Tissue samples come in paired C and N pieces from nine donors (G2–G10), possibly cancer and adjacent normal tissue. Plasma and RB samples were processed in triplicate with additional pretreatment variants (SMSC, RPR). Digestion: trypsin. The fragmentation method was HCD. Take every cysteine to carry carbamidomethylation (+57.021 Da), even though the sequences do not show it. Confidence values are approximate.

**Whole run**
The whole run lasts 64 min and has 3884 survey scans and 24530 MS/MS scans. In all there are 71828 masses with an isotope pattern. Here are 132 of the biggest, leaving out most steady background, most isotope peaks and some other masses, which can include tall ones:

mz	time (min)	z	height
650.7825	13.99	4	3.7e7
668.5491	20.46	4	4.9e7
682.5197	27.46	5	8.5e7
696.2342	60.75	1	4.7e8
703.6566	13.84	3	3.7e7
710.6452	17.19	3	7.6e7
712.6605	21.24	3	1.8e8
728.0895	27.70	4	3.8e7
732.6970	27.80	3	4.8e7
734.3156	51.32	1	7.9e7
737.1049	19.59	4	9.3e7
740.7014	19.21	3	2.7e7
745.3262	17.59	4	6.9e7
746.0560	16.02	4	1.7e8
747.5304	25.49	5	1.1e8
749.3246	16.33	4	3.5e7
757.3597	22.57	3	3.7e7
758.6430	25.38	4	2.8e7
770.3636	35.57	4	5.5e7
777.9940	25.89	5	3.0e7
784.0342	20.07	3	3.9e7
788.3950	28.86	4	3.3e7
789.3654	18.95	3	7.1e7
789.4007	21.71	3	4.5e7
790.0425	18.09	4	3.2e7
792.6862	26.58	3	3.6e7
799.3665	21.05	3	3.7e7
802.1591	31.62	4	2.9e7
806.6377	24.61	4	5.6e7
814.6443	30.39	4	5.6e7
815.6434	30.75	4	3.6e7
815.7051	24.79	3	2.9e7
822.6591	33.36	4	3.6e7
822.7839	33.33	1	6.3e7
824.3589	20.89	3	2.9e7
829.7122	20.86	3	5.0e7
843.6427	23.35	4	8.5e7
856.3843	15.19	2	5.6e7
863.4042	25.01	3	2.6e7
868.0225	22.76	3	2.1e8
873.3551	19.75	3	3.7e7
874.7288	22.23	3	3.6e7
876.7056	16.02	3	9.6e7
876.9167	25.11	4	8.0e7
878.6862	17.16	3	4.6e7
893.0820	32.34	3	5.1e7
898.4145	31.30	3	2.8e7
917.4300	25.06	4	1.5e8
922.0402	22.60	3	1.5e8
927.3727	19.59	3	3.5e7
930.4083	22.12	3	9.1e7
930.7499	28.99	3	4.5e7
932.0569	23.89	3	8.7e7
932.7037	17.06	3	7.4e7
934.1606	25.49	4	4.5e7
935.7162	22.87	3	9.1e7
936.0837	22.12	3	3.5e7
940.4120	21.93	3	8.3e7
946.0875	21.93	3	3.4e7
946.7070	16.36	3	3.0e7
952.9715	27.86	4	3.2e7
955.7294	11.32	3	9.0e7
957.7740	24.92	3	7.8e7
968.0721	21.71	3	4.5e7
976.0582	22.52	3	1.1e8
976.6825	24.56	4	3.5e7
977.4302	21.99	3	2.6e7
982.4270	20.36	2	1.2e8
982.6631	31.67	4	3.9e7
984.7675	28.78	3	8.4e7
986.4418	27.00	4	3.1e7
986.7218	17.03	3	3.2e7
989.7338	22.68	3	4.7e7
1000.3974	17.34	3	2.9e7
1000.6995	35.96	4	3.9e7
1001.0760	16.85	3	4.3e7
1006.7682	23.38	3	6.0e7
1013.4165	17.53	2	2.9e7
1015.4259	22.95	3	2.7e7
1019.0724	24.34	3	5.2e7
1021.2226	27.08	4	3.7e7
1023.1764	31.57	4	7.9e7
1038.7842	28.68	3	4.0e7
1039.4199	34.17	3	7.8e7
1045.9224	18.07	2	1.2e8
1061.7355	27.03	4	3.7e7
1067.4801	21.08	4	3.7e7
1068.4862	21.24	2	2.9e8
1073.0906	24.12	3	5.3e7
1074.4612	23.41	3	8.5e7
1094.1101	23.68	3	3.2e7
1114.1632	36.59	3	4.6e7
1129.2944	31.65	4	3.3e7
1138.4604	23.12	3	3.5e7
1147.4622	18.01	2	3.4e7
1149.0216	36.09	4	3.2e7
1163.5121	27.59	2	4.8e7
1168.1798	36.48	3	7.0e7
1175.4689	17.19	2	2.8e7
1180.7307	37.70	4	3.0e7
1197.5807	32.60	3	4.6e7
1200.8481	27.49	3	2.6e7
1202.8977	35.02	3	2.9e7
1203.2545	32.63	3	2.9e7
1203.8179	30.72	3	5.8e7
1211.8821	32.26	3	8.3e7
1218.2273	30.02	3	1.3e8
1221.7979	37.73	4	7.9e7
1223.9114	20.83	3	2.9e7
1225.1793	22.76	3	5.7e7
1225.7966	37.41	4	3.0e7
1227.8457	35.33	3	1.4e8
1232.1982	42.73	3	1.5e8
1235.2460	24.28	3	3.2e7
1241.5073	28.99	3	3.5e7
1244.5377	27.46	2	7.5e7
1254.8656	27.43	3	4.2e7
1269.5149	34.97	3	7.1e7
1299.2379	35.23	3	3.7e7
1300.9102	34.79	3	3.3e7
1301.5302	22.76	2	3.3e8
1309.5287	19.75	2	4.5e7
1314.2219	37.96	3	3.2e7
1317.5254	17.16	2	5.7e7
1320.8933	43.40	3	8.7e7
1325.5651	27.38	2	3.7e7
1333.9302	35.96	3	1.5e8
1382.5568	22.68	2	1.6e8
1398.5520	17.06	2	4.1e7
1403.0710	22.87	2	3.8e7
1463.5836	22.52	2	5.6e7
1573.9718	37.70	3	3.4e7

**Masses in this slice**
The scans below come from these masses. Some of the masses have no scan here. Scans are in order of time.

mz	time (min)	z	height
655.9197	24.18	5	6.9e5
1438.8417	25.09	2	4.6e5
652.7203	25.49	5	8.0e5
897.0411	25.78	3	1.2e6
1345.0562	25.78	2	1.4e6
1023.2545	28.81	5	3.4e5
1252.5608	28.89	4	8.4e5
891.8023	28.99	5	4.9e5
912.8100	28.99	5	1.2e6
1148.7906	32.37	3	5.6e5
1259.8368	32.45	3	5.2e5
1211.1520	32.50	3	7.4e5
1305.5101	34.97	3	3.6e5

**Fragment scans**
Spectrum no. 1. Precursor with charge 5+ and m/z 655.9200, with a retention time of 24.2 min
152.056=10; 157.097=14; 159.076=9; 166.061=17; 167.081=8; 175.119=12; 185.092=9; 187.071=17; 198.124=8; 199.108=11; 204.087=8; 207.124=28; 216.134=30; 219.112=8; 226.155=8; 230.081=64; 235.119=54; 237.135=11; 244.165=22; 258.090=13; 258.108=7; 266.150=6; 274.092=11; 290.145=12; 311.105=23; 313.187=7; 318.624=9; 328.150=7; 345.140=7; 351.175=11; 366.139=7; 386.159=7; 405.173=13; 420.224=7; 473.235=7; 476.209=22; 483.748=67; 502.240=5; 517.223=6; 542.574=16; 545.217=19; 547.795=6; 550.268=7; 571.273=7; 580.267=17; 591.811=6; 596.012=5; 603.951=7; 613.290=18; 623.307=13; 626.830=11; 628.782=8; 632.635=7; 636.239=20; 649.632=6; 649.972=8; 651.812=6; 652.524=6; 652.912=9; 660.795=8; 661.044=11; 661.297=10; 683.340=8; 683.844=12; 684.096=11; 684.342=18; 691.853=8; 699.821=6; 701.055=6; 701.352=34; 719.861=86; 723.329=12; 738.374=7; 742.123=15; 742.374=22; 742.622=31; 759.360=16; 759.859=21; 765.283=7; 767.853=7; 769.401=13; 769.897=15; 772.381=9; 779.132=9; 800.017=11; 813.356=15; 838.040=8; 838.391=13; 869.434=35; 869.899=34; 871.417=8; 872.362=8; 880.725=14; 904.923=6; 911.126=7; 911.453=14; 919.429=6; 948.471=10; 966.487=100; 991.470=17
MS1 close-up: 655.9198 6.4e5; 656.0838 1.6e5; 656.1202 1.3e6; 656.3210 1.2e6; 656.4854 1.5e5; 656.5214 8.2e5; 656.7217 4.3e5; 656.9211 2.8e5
Ranking:
  YM[+15.9949]PHPETPSKPSPCLVGEASKPPAPSEGSPK - 0.80
  YMP[+15.9949]HPETPSKPSPCLVGEASKPPAPSEGSPK - 0.05
The peaks do not settle the modification site.
Peak identities (top candidate): 157.097 y3-H2O 2+; 159.076 internal AS; 167.081 internal PS-H2O; 185.092 internal PS; 187.071 internal GE; 198.124 internal SK-H2O; 199.108 internal TP; 207.124 internal PH-CO; 216.134 internal SK; 226.155 y2-H2O; 235.119 internal PH; 244.165 y2; 258.090 internal PC; 258.108 internal GEA; 266.150 internal PPA; 311.105 b2; 313.187 y3-H2O; 328.150 internal PET; 345.140 internal GEAS; 351.175 y7 2+; 386.159 b6 2+; 476.209 b8-H2O 2+; 483.748 y10 2+; 517.223 a4; 542.574 b14 3+; 545.217 b4; 547.795 y11 2+; 580.267 b15 3+; 613.290 b16 3+; 623.307 y30 5+; 626.830 y13 2+; 683.340 y7-H2O; 701.352 y7; 719.861 y15 2+; 769.401 y16 2+; 769.897 y16 2+ M+1; 772.381 y8; 813.356 b14 2+; 869.434 y9; 869.899 b15 2+; 872.362 b7; 911.126 y27 3+; 911.453 y27 3+ M+1; 919.429 b16 2+; 948.471 y10-H2O; 966.487 y10

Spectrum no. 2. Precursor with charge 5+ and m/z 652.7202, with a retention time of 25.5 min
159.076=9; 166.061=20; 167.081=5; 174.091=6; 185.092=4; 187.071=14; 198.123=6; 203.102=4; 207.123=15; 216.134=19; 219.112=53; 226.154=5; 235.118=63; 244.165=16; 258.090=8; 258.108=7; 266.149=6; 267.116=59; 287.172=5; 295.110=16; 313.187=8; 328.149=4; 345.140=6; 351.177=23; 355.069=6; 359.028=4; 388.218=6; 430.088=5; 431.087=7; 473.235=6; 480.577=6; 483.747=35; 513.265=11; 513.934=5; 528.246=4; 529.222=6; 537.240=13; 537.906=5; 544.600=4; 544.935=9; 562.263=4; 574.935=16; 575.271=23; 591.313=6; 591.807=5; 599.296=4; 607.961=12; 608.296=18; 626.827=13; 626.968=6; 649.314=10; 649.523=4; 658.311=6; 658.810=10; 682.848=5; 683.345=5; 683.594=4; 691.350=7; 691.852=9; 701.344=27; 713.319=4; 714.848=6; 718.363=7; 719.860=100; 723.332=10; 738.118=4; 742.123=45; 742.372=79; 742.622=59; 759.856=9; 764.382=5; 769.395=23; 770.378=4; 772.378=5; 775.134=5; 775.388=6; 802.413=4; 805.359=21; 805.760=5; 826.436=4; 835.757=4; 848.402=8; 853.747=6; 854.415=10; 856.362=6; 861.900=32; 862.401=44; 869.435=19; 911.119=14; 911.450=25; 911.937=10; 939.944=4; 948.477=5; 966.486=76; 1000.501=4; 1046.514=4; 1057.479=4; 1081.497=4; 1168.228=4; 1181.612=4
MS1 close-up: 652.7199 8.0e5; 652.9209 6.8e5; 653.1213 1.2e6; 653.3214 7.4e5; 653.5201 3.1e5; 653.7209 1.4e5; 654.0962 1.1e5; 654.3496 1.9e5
Ranking:
  YMPHPETPSKPSPCLVGEASKPPAPSEGSPK - 0.99
Peak identities: 159.076 internal AS; 167.081 internal PS-H2O; 185.092 internal PS; 187.071 internal GE; 198.123 internal SK-H2O; 207.123 internal PH-CO; 216.134 internal SK; 226.154 y2-H2O; 235.118 internal PH; 244.165 y2; 258.090 internal PC; 258.108 internal GEA; 266.149 internal PPA; 267.116 a2; 287.172 internal ASK; 295.110 b2; 313.187 y3-H2O; 328.149 internal PET; 345.140 internal GEAS; 351.177 y7 2+; 388.218 y4; 483.747 y10 2+; 513.265 y16 3+; 529.222 b4; 537.240 b14 3+; 562.263 internal PHPET; 574.935 b15 3+; 575.271 b15 3+ M+1; 591.313 y12 2+; 607.961 b16 3+; 608.296 b16 3+ M+1; 626.827 y13 2+; 626.968 b17 3+; 649.314 prec-NH3 5+; 691.350 y14 2+; 691.852 y14 2+ M+1; 701.344 y7; 719.860 y15 2+; 769.395 y16 2+; 772.378 y8; 805.359 b14 2+; 835.757 y25 3+; 853.747 b24 3+; 856.362 b7; 861.900 b15 2+; 862.401 b15 2+ M+1; 869.435 y9; 911.119 y27 3+; 911.450 y27 3+ M+1; 939.944 b17 2+; 948.477 y10-H2O; 966.486 y10; 1046.514 y21 2+; 1181.612 y12

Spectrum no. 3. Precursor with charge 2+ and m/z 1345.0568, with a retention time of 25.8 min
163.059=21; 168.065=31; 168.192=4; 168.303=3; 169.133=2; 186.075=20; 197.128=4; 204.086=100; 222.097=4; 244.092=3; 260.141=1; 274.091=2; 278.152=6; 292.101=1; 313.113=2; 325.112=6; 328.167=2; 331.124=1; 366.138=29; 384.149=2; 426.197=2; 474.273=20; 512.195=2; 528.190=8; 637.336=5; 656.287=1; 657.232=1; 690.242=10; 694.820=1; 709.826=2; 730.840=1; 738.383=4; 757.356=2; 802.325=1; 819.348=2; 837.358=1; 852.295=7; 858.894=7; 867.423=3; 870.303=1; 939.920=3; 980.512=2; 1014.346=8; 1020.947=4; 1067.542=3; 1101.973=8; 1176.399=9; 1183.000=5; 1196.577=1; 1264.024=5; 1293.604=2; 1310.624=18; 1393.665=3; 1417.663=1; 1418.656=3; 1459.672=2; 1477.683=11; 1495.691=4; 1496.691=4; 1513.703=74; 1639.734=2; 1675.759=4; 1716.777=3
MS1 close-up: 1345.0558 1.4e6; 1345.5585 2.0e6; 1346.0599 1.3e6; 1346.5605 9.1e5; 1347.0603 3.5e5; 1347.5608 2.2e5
Ranking:
  NESLETYPVMK plus an N-glycan near 1378 Da; its composition is open - 0.90
Peak identities: 168.065 HexNAc-2H2O; 169.133 internal PV-CO; 186.075 HexNAc-H2O; 197.128 internal PV; 204.086 HexNAc; 244.092 b2; 260.141 y2-H2O; 278.152 y2; 313.113 b3-H2O; 328.167 internal PVM; 331.124 b3; 366.138 HexHexNAc; 426.197 b4-H2O; 474.273 y4; 528.190 Hex2HexNAc; 637.336 y5; 656.287 b6-H2O; 738.383 y6; 757.356 Y1 2+; 819.348 b7-H2O; 837.358 b7; 858.894 Y2 2+; 867.423 y7; 939.920 Y3 2+; 980.512 y8; 1020.947 Y4 2+; 1067.542 y9; 1101.973 Y5 2+; 1196.577 y10; 1310.624 Y0; 1513.703 Y1; 1716.777 Y2

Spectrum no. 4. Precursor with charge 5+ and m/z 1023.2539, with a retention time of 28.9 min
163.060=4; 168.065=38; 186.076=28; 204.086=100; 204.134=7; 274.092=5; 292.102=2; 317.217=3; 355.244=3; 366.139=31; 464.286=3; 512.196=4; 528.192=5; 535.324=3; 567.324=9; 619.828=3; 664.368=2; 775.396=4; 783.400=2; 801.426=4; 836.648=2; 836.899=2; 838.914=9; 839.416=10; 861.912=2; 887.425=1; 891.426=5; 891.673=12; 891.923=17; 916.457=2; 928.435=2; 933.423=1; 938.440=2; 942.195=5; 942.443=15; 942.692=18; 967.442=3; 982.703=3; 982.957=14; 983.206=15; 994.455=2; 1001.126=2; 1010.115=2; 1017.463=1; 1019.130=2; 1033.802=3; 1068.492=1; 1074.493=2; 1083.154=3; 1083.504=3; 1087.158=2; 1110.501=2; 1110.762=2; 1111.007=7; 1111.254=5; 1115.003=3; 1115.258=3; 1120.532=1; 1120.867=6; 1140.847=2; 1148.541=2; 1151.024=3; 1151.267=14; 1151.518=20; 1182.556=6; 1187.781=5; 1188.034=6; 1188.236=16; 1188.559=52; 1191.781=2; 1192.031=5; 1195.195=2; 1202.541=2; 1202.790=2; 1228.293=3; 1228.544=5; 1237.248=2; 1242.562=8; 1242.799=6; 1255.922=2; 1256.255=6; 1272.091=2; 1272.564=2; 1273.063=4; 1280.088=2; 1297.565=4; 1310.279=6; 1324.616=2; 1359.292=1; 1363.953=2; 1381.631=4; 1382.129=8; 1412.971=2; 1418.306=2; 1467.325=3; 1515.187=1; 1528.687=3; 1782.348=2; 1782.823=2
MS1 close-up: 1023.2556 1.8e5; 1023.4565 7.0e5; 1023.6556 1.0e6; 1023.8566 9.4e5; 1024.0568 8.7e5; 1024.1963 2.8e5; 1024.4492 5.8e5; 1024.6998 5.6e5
Ranking:
  VVRPDSELGERPPEDNQSFQYDHEAFLGK with an N-glycan of about 1753 Da, composition not settled - 0.90
Peak identities: 168.065 HexNAc-2H2O; 186.076 HexNAc-H2O; 204.086 HexNAc; 204.134 y2; 317.217 y3; 355.244 b3; 366.139 HexHexNAc; 464.286 y4; 512.196 HexHexNAcFuc; 528.192 Hex2HexNAc; 535.324 y5; 567.324 b5; 619.828 b11 2+; 664.368 y6; 783.400 b7; 801.426 y7; 838.914 b15 2+; 839.416 b15 2+ M+1; 887.425 b16-NH3 2+; 891.426 Y1 4+; 891.673 Y1 4+ M+1; 891.923 Y1 4+ M+2; 916.457 y8; 942.195 Y2 4+; 942.443 Y2 4+ M+1; 942.692 Y2 4+ M+2; 982.703 Y3 4+; 982.957 Y3 4+ M+1; 983.206 Y3 4+ M+2; 1120.532 Y0 3+; 1188.236 Y1 3+; 1255.922 Y2 3+; 1256.255 Y2 3+ M+1; 1280.088 b22 2+; 1363.953 Y4 3+

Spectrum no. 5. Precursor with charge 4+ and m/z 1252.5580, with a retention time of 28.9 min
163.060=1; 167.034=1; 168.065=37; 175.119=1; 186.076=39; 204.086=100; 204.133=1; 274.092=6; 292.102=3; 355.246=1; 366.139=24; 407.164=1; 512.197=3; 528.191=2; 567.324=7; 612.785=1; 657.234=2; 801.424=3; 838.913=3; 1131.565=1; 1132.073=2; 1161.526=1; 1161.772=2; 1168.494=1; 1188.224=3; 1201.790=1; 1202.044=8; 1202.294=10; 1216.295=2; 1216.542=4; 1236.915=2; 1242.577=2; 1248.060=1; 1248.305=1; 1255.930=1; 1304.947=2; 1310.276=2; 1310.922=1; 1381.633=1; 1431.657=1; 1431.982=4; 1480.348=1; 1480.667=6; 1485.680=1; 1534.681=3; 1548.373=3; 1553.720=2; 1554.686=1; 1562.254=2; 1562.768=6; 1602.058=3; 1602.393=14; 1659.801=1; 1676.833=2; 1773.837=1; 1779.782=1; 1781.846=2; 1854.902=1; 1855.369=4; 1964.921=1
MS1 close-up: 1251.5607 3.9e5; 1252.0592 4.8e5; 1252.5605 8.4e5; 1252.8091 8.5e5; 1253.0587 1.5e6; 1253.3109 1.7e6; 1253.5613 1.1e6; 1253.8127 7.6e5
Ranking: no peptide assigned

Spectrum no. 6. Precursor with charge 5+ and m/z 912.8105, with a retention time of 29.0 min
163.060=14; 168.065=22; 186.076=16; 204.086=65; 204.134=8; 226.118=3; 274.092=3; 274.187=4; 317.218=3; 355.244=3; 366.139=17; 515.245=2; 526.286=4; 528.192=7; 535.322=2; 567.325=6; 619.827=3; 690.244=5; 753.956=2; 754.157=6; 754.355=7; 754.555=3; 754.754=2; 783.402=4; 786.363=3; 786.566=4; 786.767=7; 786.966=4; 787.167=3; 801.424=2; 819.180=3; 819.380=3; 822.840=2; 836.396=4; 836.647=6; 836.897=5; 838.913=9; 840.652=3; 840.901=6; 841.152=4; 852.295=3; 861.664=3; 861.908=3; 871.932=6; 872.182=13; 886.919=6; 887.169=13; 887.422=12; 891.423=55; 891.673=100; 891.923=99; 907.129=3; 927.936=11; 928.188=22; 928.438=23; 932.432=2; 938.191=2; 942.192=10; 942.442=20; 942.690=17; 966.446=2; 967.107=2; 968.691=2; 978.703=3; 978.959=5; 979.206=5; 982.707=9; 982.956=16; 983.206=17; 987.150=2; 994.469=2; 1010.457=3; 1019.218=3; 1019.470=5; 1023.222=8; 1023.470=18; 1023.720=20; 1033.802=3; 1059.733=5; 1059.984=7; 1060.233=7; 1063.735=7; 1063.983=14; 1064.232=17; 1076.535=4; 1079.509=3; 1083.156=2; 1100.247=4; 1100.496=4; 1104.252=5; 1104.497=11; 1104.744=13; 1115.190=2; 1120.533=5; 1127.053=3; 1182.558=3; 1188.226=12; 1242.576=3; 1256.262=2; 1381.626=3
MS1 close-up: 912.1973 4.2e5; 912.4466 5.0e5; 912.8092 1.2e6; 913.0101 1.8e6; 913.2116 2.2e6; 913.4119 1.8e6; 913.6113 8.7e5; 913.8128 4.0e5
Ranking:
  VVRPDSELGERPPEDN[+1200.4280]QSFQYDHEAFLGK - 0.90
Peak identities: 168.065 HexNAc-2H2O; 186.076 HexNAc-H2O; 204.086 HexNAc; 204.134 y2; 317.218 y3; 355.244 b3; 366.139 HexHexNAc; 528.192 Hex2HexNAc; 535.322 y5; 567.325 b5; 619.827 b11 2+; 753.956 Y2 5+; 754.157 Y2 5+ M+1; 754.355 Y2 5+ M+2; 754.555 Y2 5+ M+3; 783.402 b7; 786.363 Y3 5+; 786.566 Y3 5+ M+1; 786.767 Y3 5+ M+2; 786.966 Y3 5+ M+3; 801.424 y7; 838.913 b15 2+; 840.652 Y0 4+; 840.901 Y0 4+ M+1; 841.152 Y0 4+ M+2; 887.422 b16-NH3 2+; 891.423 Y1 4+; 891.673 Y1 4+ M+1; 891.923 Y1 4+ M+2; 927.936 Y1+Fuc 4+; 928.188 Y1+Fuc 4+ M+1; 928.438 Y1+Fuc 4+ M+2; 942.192 Y2 4+; 942.442 Y2 4+ M+1; 942.690 Y2 4+ M+2; 978.703 Y2+Fuc 4+; 978.959 Y2+Fuc 4+ M+1; 979.206 Y2+Fuc 4+ M+2; 982.707 Y3 4+; 982.956 Y3 4+ M+1; 983.206 Y3 4+ M+2; 994.469 b18-H2O 2+; 1023.222 Y4 4+; 1023.470 Y4 4+ M+1; 1023.720 Y4 4+ M+2; 1063.735 Y5 4+; 1063.983 Y5 4+ M+1; 1064.232 Y5 4+ M+2; 1079.509 y9; 1120.533 Y0 3+; 1188.226 Y1 3+

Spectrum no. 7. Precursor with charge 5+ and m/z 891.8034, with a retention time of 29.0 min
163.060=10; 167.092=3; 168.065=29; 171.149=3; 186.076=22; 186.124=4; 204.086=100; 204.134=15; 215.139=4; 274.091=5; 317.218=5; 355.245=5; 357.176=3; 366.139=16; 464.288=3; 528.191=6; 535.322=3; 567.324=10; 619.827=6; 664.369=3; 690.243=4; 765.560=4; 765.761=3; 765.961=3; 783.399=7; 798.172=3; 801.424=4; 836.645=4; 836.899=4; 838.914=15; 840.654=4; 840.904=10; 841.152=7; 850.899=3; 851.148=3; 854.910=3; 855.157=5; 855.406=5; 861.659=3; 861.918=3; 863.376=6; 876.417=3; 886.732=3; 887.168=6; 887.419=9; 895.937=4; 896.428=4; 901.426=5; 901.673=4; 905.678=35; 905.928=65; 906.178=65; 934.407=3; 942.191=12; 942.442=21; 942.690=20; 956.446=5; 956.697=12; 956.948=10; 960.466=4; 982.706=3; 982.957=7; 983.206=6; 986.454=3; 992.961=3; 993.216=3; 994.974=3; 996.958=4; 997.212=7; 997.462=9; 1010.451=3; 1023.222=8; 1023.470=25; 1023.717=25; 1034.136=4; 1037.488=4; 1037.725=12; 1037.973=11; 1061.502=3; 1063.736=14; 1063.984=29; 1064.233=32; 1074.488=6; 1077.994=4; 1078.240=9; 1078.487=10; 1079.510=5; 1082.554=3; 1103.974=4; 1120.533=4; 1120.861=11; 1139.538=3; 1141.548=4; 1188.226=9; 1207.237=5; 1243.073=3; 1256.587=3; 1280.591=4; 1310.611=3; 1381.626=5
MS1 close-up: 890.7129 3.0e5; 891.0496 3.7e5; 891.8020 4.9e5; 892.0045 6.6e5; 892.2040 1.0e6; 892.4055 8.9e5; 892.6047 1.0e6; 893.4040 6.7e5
Ranking:
  VVRPDSELGERPPEDN[+1095.3966]QSFQYDHEAFLGK - 0.90
Peak identities: 168.065 HexNAc-2H2O; 171.149 a2; 186.076 HexNAc-H2O; 186.124 y2-H2O; 204.086 HexNAc; 204.134 y2; 317.218 y3; 355.245 b3; 366.139 HexHexNAc; 464.288 y4; 528.191 Hex2HexNAc; 535.322 y5; 567.324 b5; 619.827 b11 2+; 664.369 y6; 783.399 b7; 801.424 y7; 838.914 b15 2+; 840.654 Y0 4+; 840.904 Y0 4+ M+1; 841.152 Y0 4+ M+2; 887.419 b16-NH3 2+; 895.937 b16 2+; 942.191 Y2 4+; 942.442 Y2 4+ M+1; 942.690 Y2 4+ M+2; 982.706 Y3 4+; 982.957 Y3 4+ M+1; 983.206 Y3 4+ M+2; 994.974 b18-NH3 2+; 1023.222 Y4 4+; 1023.470 Y4 4+ M+1; 1023.717 Y4 4+ M+2; 1061.502 y9-H2O; 1063.736 Y5 4+; 1063.984 Y5 4+ M+1; 1064.233 Y5 4+ M+2; 1079.510 y9; 1082.554 b10; 1120.533 Y0 3+; 1120.861 Y0 3+ M+1; 1139.538 y19 2+; 1188.226 Y1 3+; 1280.591 y22-NH3 2+

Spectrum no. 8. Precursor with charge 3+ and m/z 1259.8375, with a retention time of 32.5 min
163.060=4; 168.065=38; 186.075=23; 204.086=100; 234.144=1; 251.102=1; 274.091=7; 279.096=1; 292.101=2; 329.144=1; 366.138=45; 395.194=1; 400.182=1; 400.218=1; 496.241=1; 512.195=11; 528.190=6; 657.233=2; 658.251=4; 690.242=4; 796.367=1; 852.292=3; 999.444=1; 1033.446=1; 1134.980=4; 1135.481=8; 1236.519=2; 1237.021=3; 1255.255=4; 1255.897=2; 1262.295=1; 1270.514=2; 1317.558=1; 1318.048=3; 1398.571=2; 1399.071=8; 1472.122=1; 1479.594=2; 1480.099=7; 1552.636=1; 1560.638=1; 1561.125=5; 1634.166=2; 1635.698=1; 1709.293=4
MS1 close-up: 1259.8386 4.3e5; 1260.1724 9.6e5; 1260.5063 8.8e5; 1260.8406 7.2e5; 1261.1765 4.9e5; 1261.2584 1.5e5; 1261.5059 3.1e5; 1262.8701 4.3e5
Ranking:
  DYGSQEDFTQVWNTTM[+15.9949]K with an N-glycan of about 1712 Da, composition not settled - 0.90
Peak identities: 168.065 HexNAc-2H2O; 186.075 HexNAc-H2O; 204.086 HexNAc; 251.102 a2; 279.096 b2; 366.138 HexHexNAc; 395.194 y3; 496.241 y4; 512.195 HexHexNAcFuc; 528.190 Hex2HexNAc; 796.367 y6; 1033.446 Y0 2+; 1134.980 Y1 2+; 1135.481 Y1 2+ M+1; 1236.519 Y2 2+; 1237.021 Y2 2+ M+1; 1270.514 b11; 1398.571 Y4 2+; 1479.594 Y5 2+; 1480.099 Y5 2+ M+1; 1552.636 b13-H2O

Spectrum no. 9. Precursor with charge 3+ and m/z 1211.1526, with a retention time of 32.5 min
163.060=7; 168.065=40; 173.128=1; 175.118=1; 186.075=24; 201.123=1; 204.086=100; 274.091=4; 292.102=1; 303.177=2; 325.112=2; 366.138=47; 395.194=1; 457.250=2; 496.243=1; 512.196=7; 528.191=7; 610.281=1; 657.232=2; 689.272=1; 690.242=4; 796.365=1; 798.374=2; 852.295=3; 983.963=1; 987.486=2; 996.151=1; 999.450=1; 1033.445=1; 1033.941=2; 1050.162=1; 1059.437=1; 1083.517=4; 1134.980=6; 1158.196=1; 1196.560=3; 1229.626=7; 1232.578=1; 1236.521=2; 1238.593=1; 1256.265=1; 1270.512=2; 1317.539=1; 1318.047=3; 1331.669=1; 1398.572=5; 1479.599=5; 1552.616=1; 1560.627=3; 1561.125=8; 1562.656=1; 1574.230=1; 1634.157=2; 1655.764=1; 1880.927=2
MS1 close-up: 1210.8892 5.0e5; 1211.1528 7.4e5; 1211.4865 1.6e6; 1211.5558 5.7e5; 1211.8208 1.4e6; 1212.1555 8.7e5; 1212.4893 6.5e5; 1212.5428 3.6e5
Ranking:
  DYGSQEDFTQVWNTTM[+15.9949]K with an N-glycan of about 1566 Da, composition not settled - 0.90
Peak identities: 168.065 HexNAc-2H2O; 186.075 HexNAc-H2O; 204.086 HexNAc; 366.138 HexHexNAc; 395.194 y3; 496.243 y4; 512.196 HexHexNAcFuc; 528.191 Hex2HexNAc; 610.281 y5; 796.365 y6; 1033.445 Y0 2+; 1033.941 Y0 2+ M+1; 1134.980 Y1 2+; 1236.521 Y2 2+; 1270.512 b11; 1317.539 Y3 2+; 1318.047 Y3 2+ M+1; 1398.572 Y4 2+; 1479.599 Y5 2+; 1552.616 b13-H2O

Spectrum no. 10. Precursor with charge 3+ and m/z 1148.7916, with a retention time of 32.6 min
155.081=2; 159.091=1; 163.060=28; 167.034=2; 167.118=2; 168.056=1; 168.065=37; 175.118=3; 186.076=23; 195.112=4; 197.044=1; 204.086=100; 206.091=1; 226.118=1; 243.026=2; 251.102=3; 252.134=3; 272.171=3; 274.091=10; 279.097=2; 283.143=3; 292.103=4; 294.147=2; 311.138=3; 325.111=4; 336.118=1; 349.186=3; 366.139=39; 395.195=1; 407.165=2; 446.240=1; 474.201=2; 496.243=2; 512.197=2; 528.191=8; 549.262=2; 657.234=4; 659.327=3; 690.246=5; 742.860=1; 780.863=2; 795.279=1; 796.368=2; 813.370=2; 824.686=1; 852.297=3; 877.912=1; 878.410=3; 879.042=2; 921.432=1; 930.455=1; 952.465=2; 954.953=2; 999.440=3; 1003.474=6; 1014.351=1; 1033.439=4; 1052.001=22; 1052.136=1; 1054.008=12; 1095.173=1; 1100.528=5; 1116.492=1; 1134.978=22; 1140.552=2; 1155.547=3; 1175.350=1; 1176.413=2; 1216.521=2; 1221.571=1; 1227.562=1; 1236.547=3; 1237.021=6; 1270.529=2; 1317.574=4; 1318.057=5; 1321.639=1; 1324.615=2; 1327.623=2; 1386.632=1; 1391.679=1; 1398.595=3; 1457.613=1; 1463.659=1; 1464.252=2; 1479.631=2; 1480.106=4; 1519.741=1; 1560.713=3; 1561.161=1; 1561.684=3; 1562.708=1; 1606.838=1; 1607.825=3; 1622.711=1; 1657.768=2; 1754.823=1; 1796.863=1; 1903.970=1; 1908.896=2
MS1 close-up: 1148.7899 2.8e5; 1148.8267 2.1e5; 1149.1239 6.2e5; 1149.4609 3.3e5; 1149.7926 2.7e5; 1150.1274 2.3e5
Ranking:
  DYGSQEDFTQVWNTTM[+15.9949]K, glycosylated (about 1378 Da of glycan, composition uncertain) - 0.90
Peak identities: 159.091 W immonium; 168.065 HexNAc-2H2O; 186.076 HexNAc-H2O; 204.086 HexNAc; 251.102 a2; 279.097 b2; 294.147 y2; 336.118 b3; 366.139 HexHexNAc; 395.195 y3; 496.243 y4; 528.191 Hex2HexNAc; 795.279 b7; 796.368 y6; 813.370 y13-H2O 2+; 824.686 Y2 3+; 878.410 y7-NH3; 1033.439 Y0 2+; 1134.978 Y1 2+; 1270.529 b11; 1386.632 y11

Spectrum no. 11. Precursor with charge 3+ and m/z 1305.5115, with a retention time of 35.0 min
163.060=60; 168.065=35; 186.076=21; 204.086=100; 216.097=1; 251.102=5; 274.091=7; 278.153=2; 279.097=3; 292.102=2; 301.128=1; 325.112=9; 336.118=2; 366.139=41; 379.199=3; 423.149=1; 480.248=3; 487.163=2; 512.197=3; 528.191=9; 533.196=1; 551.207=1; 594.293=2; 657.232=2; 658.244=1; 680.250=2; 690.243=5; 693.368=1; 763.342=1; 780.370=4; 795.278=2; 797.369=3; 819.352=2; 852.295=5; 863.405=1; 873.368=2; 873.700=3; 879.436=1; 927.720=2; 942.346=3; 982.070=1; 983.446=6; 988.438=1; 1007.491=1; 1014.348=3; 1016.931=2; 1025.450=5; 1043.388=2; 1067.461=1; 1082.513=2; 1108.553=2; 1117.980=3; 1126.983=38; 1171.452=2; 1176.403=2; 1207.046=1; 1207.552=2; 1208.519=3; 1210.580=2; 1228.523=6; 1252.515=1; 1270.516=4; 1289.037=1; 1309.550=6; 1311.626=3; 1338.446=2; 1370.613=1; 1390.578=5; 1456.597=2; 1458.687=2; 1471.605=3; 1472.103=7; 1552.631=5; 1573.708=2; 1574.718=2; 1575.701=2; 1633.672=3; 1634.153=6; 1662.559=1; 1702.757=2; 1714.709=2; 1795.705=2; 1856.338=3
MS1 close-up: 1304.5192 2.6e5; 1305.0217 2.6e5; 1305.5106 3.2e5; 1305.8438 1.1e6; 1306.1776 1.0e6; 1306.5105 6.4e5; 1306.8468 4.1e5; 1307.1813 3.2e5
Ranking:
  DYGSQEDFTQVWNTTMK carrying about 1865 Da of N-glycan of unsettled composition - 0.90
Peak identities: 168.065 HexNAc-2H2O; 186.076 HexNAc-H2O; 204.086 HexNAc; 216.097 internal SQ; 251.102 a2; 278.153 y2; 279.097 b2; 301.128 internal WN; 336.118 b3; 366.139 HexHexNAc; 379.199 y3; 423.149 b4; 480.248 y4; 528.191 Hex2HexNAc; 533.196 b5-H2O; 551.207 b5; 594.293 y5; 680.250 b6; 763.342 y6-NH3; 780.370 y6; 795.278 b7; 819.352 Y2 3+; 873.368 Y3 3+; 873.700 Y3 3+ M+1; 879.436 y7; 942.346 b8; 1007.491 y8; 1025.450 Y0 2+; 1043.388 b9; 1108.553 y9; 1126.983 Y1 2+; 1171.452 b10; 1228.523 Y2 2+; 1252.515 b11-H2O; 1270.516 b11; 1309.550 Y3 2+; 1390.578 Y4 2+; 1456.597 b12; 1471.605 Y5 2+; 1472.103 Y5 2+ M+1; 1552.631 b13-H2O

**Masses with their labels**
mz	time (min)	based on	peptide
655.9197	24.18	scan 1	YM[+15.9949]PHPETPSKPSPCLVGEASKPPAPSEGSPK (site uncertain)
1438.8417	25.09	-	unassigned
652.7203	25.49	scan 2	YMPHPETPSKPSPCLVGEASKPPAPSEGSPK
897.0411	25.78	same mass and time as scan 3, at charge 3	NESLETYPVMK carrying about 1378 Da of N-glycan of unsettled composition
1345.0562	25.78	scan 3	NESLETYPVMK, glycosylated (about 1378 Da of glycan, composition uncertain)
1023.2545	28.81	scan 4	VVRPDSELGERPPEDNQSFQYDHEAFLGK, glycosylated (about 1753 Da of glycan, composition uncertain)
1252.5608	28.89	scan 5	unassigned
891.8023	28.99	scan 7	VVRPDSELGERPPEDN[+1095.3966]QSFQYDHEAFLGK
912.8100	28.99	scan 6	VVRPDSELGERPPEDN[+1200.4280]QSFQYDHEAFLGK
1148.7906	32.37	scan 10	DYGSQEDFTQVWNTTM[+15.9949]K carrying about 1378 Da of N-glycan of unsettled composition
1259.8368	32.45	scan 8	DYGSQEDFTQVWNTTM[+15.9949]K with an N-glycan of about 1712 Da, composition not settled
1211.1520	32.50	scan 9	DYGSQEDFTQVWNTTM[+15.9949]K plus an N-glycan near 1566 Da; its composition is open
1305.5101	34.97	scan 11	DYGSQEDFTQVWNTTMK, glycosylated (about 1865 Da of glycan, composition uncertain)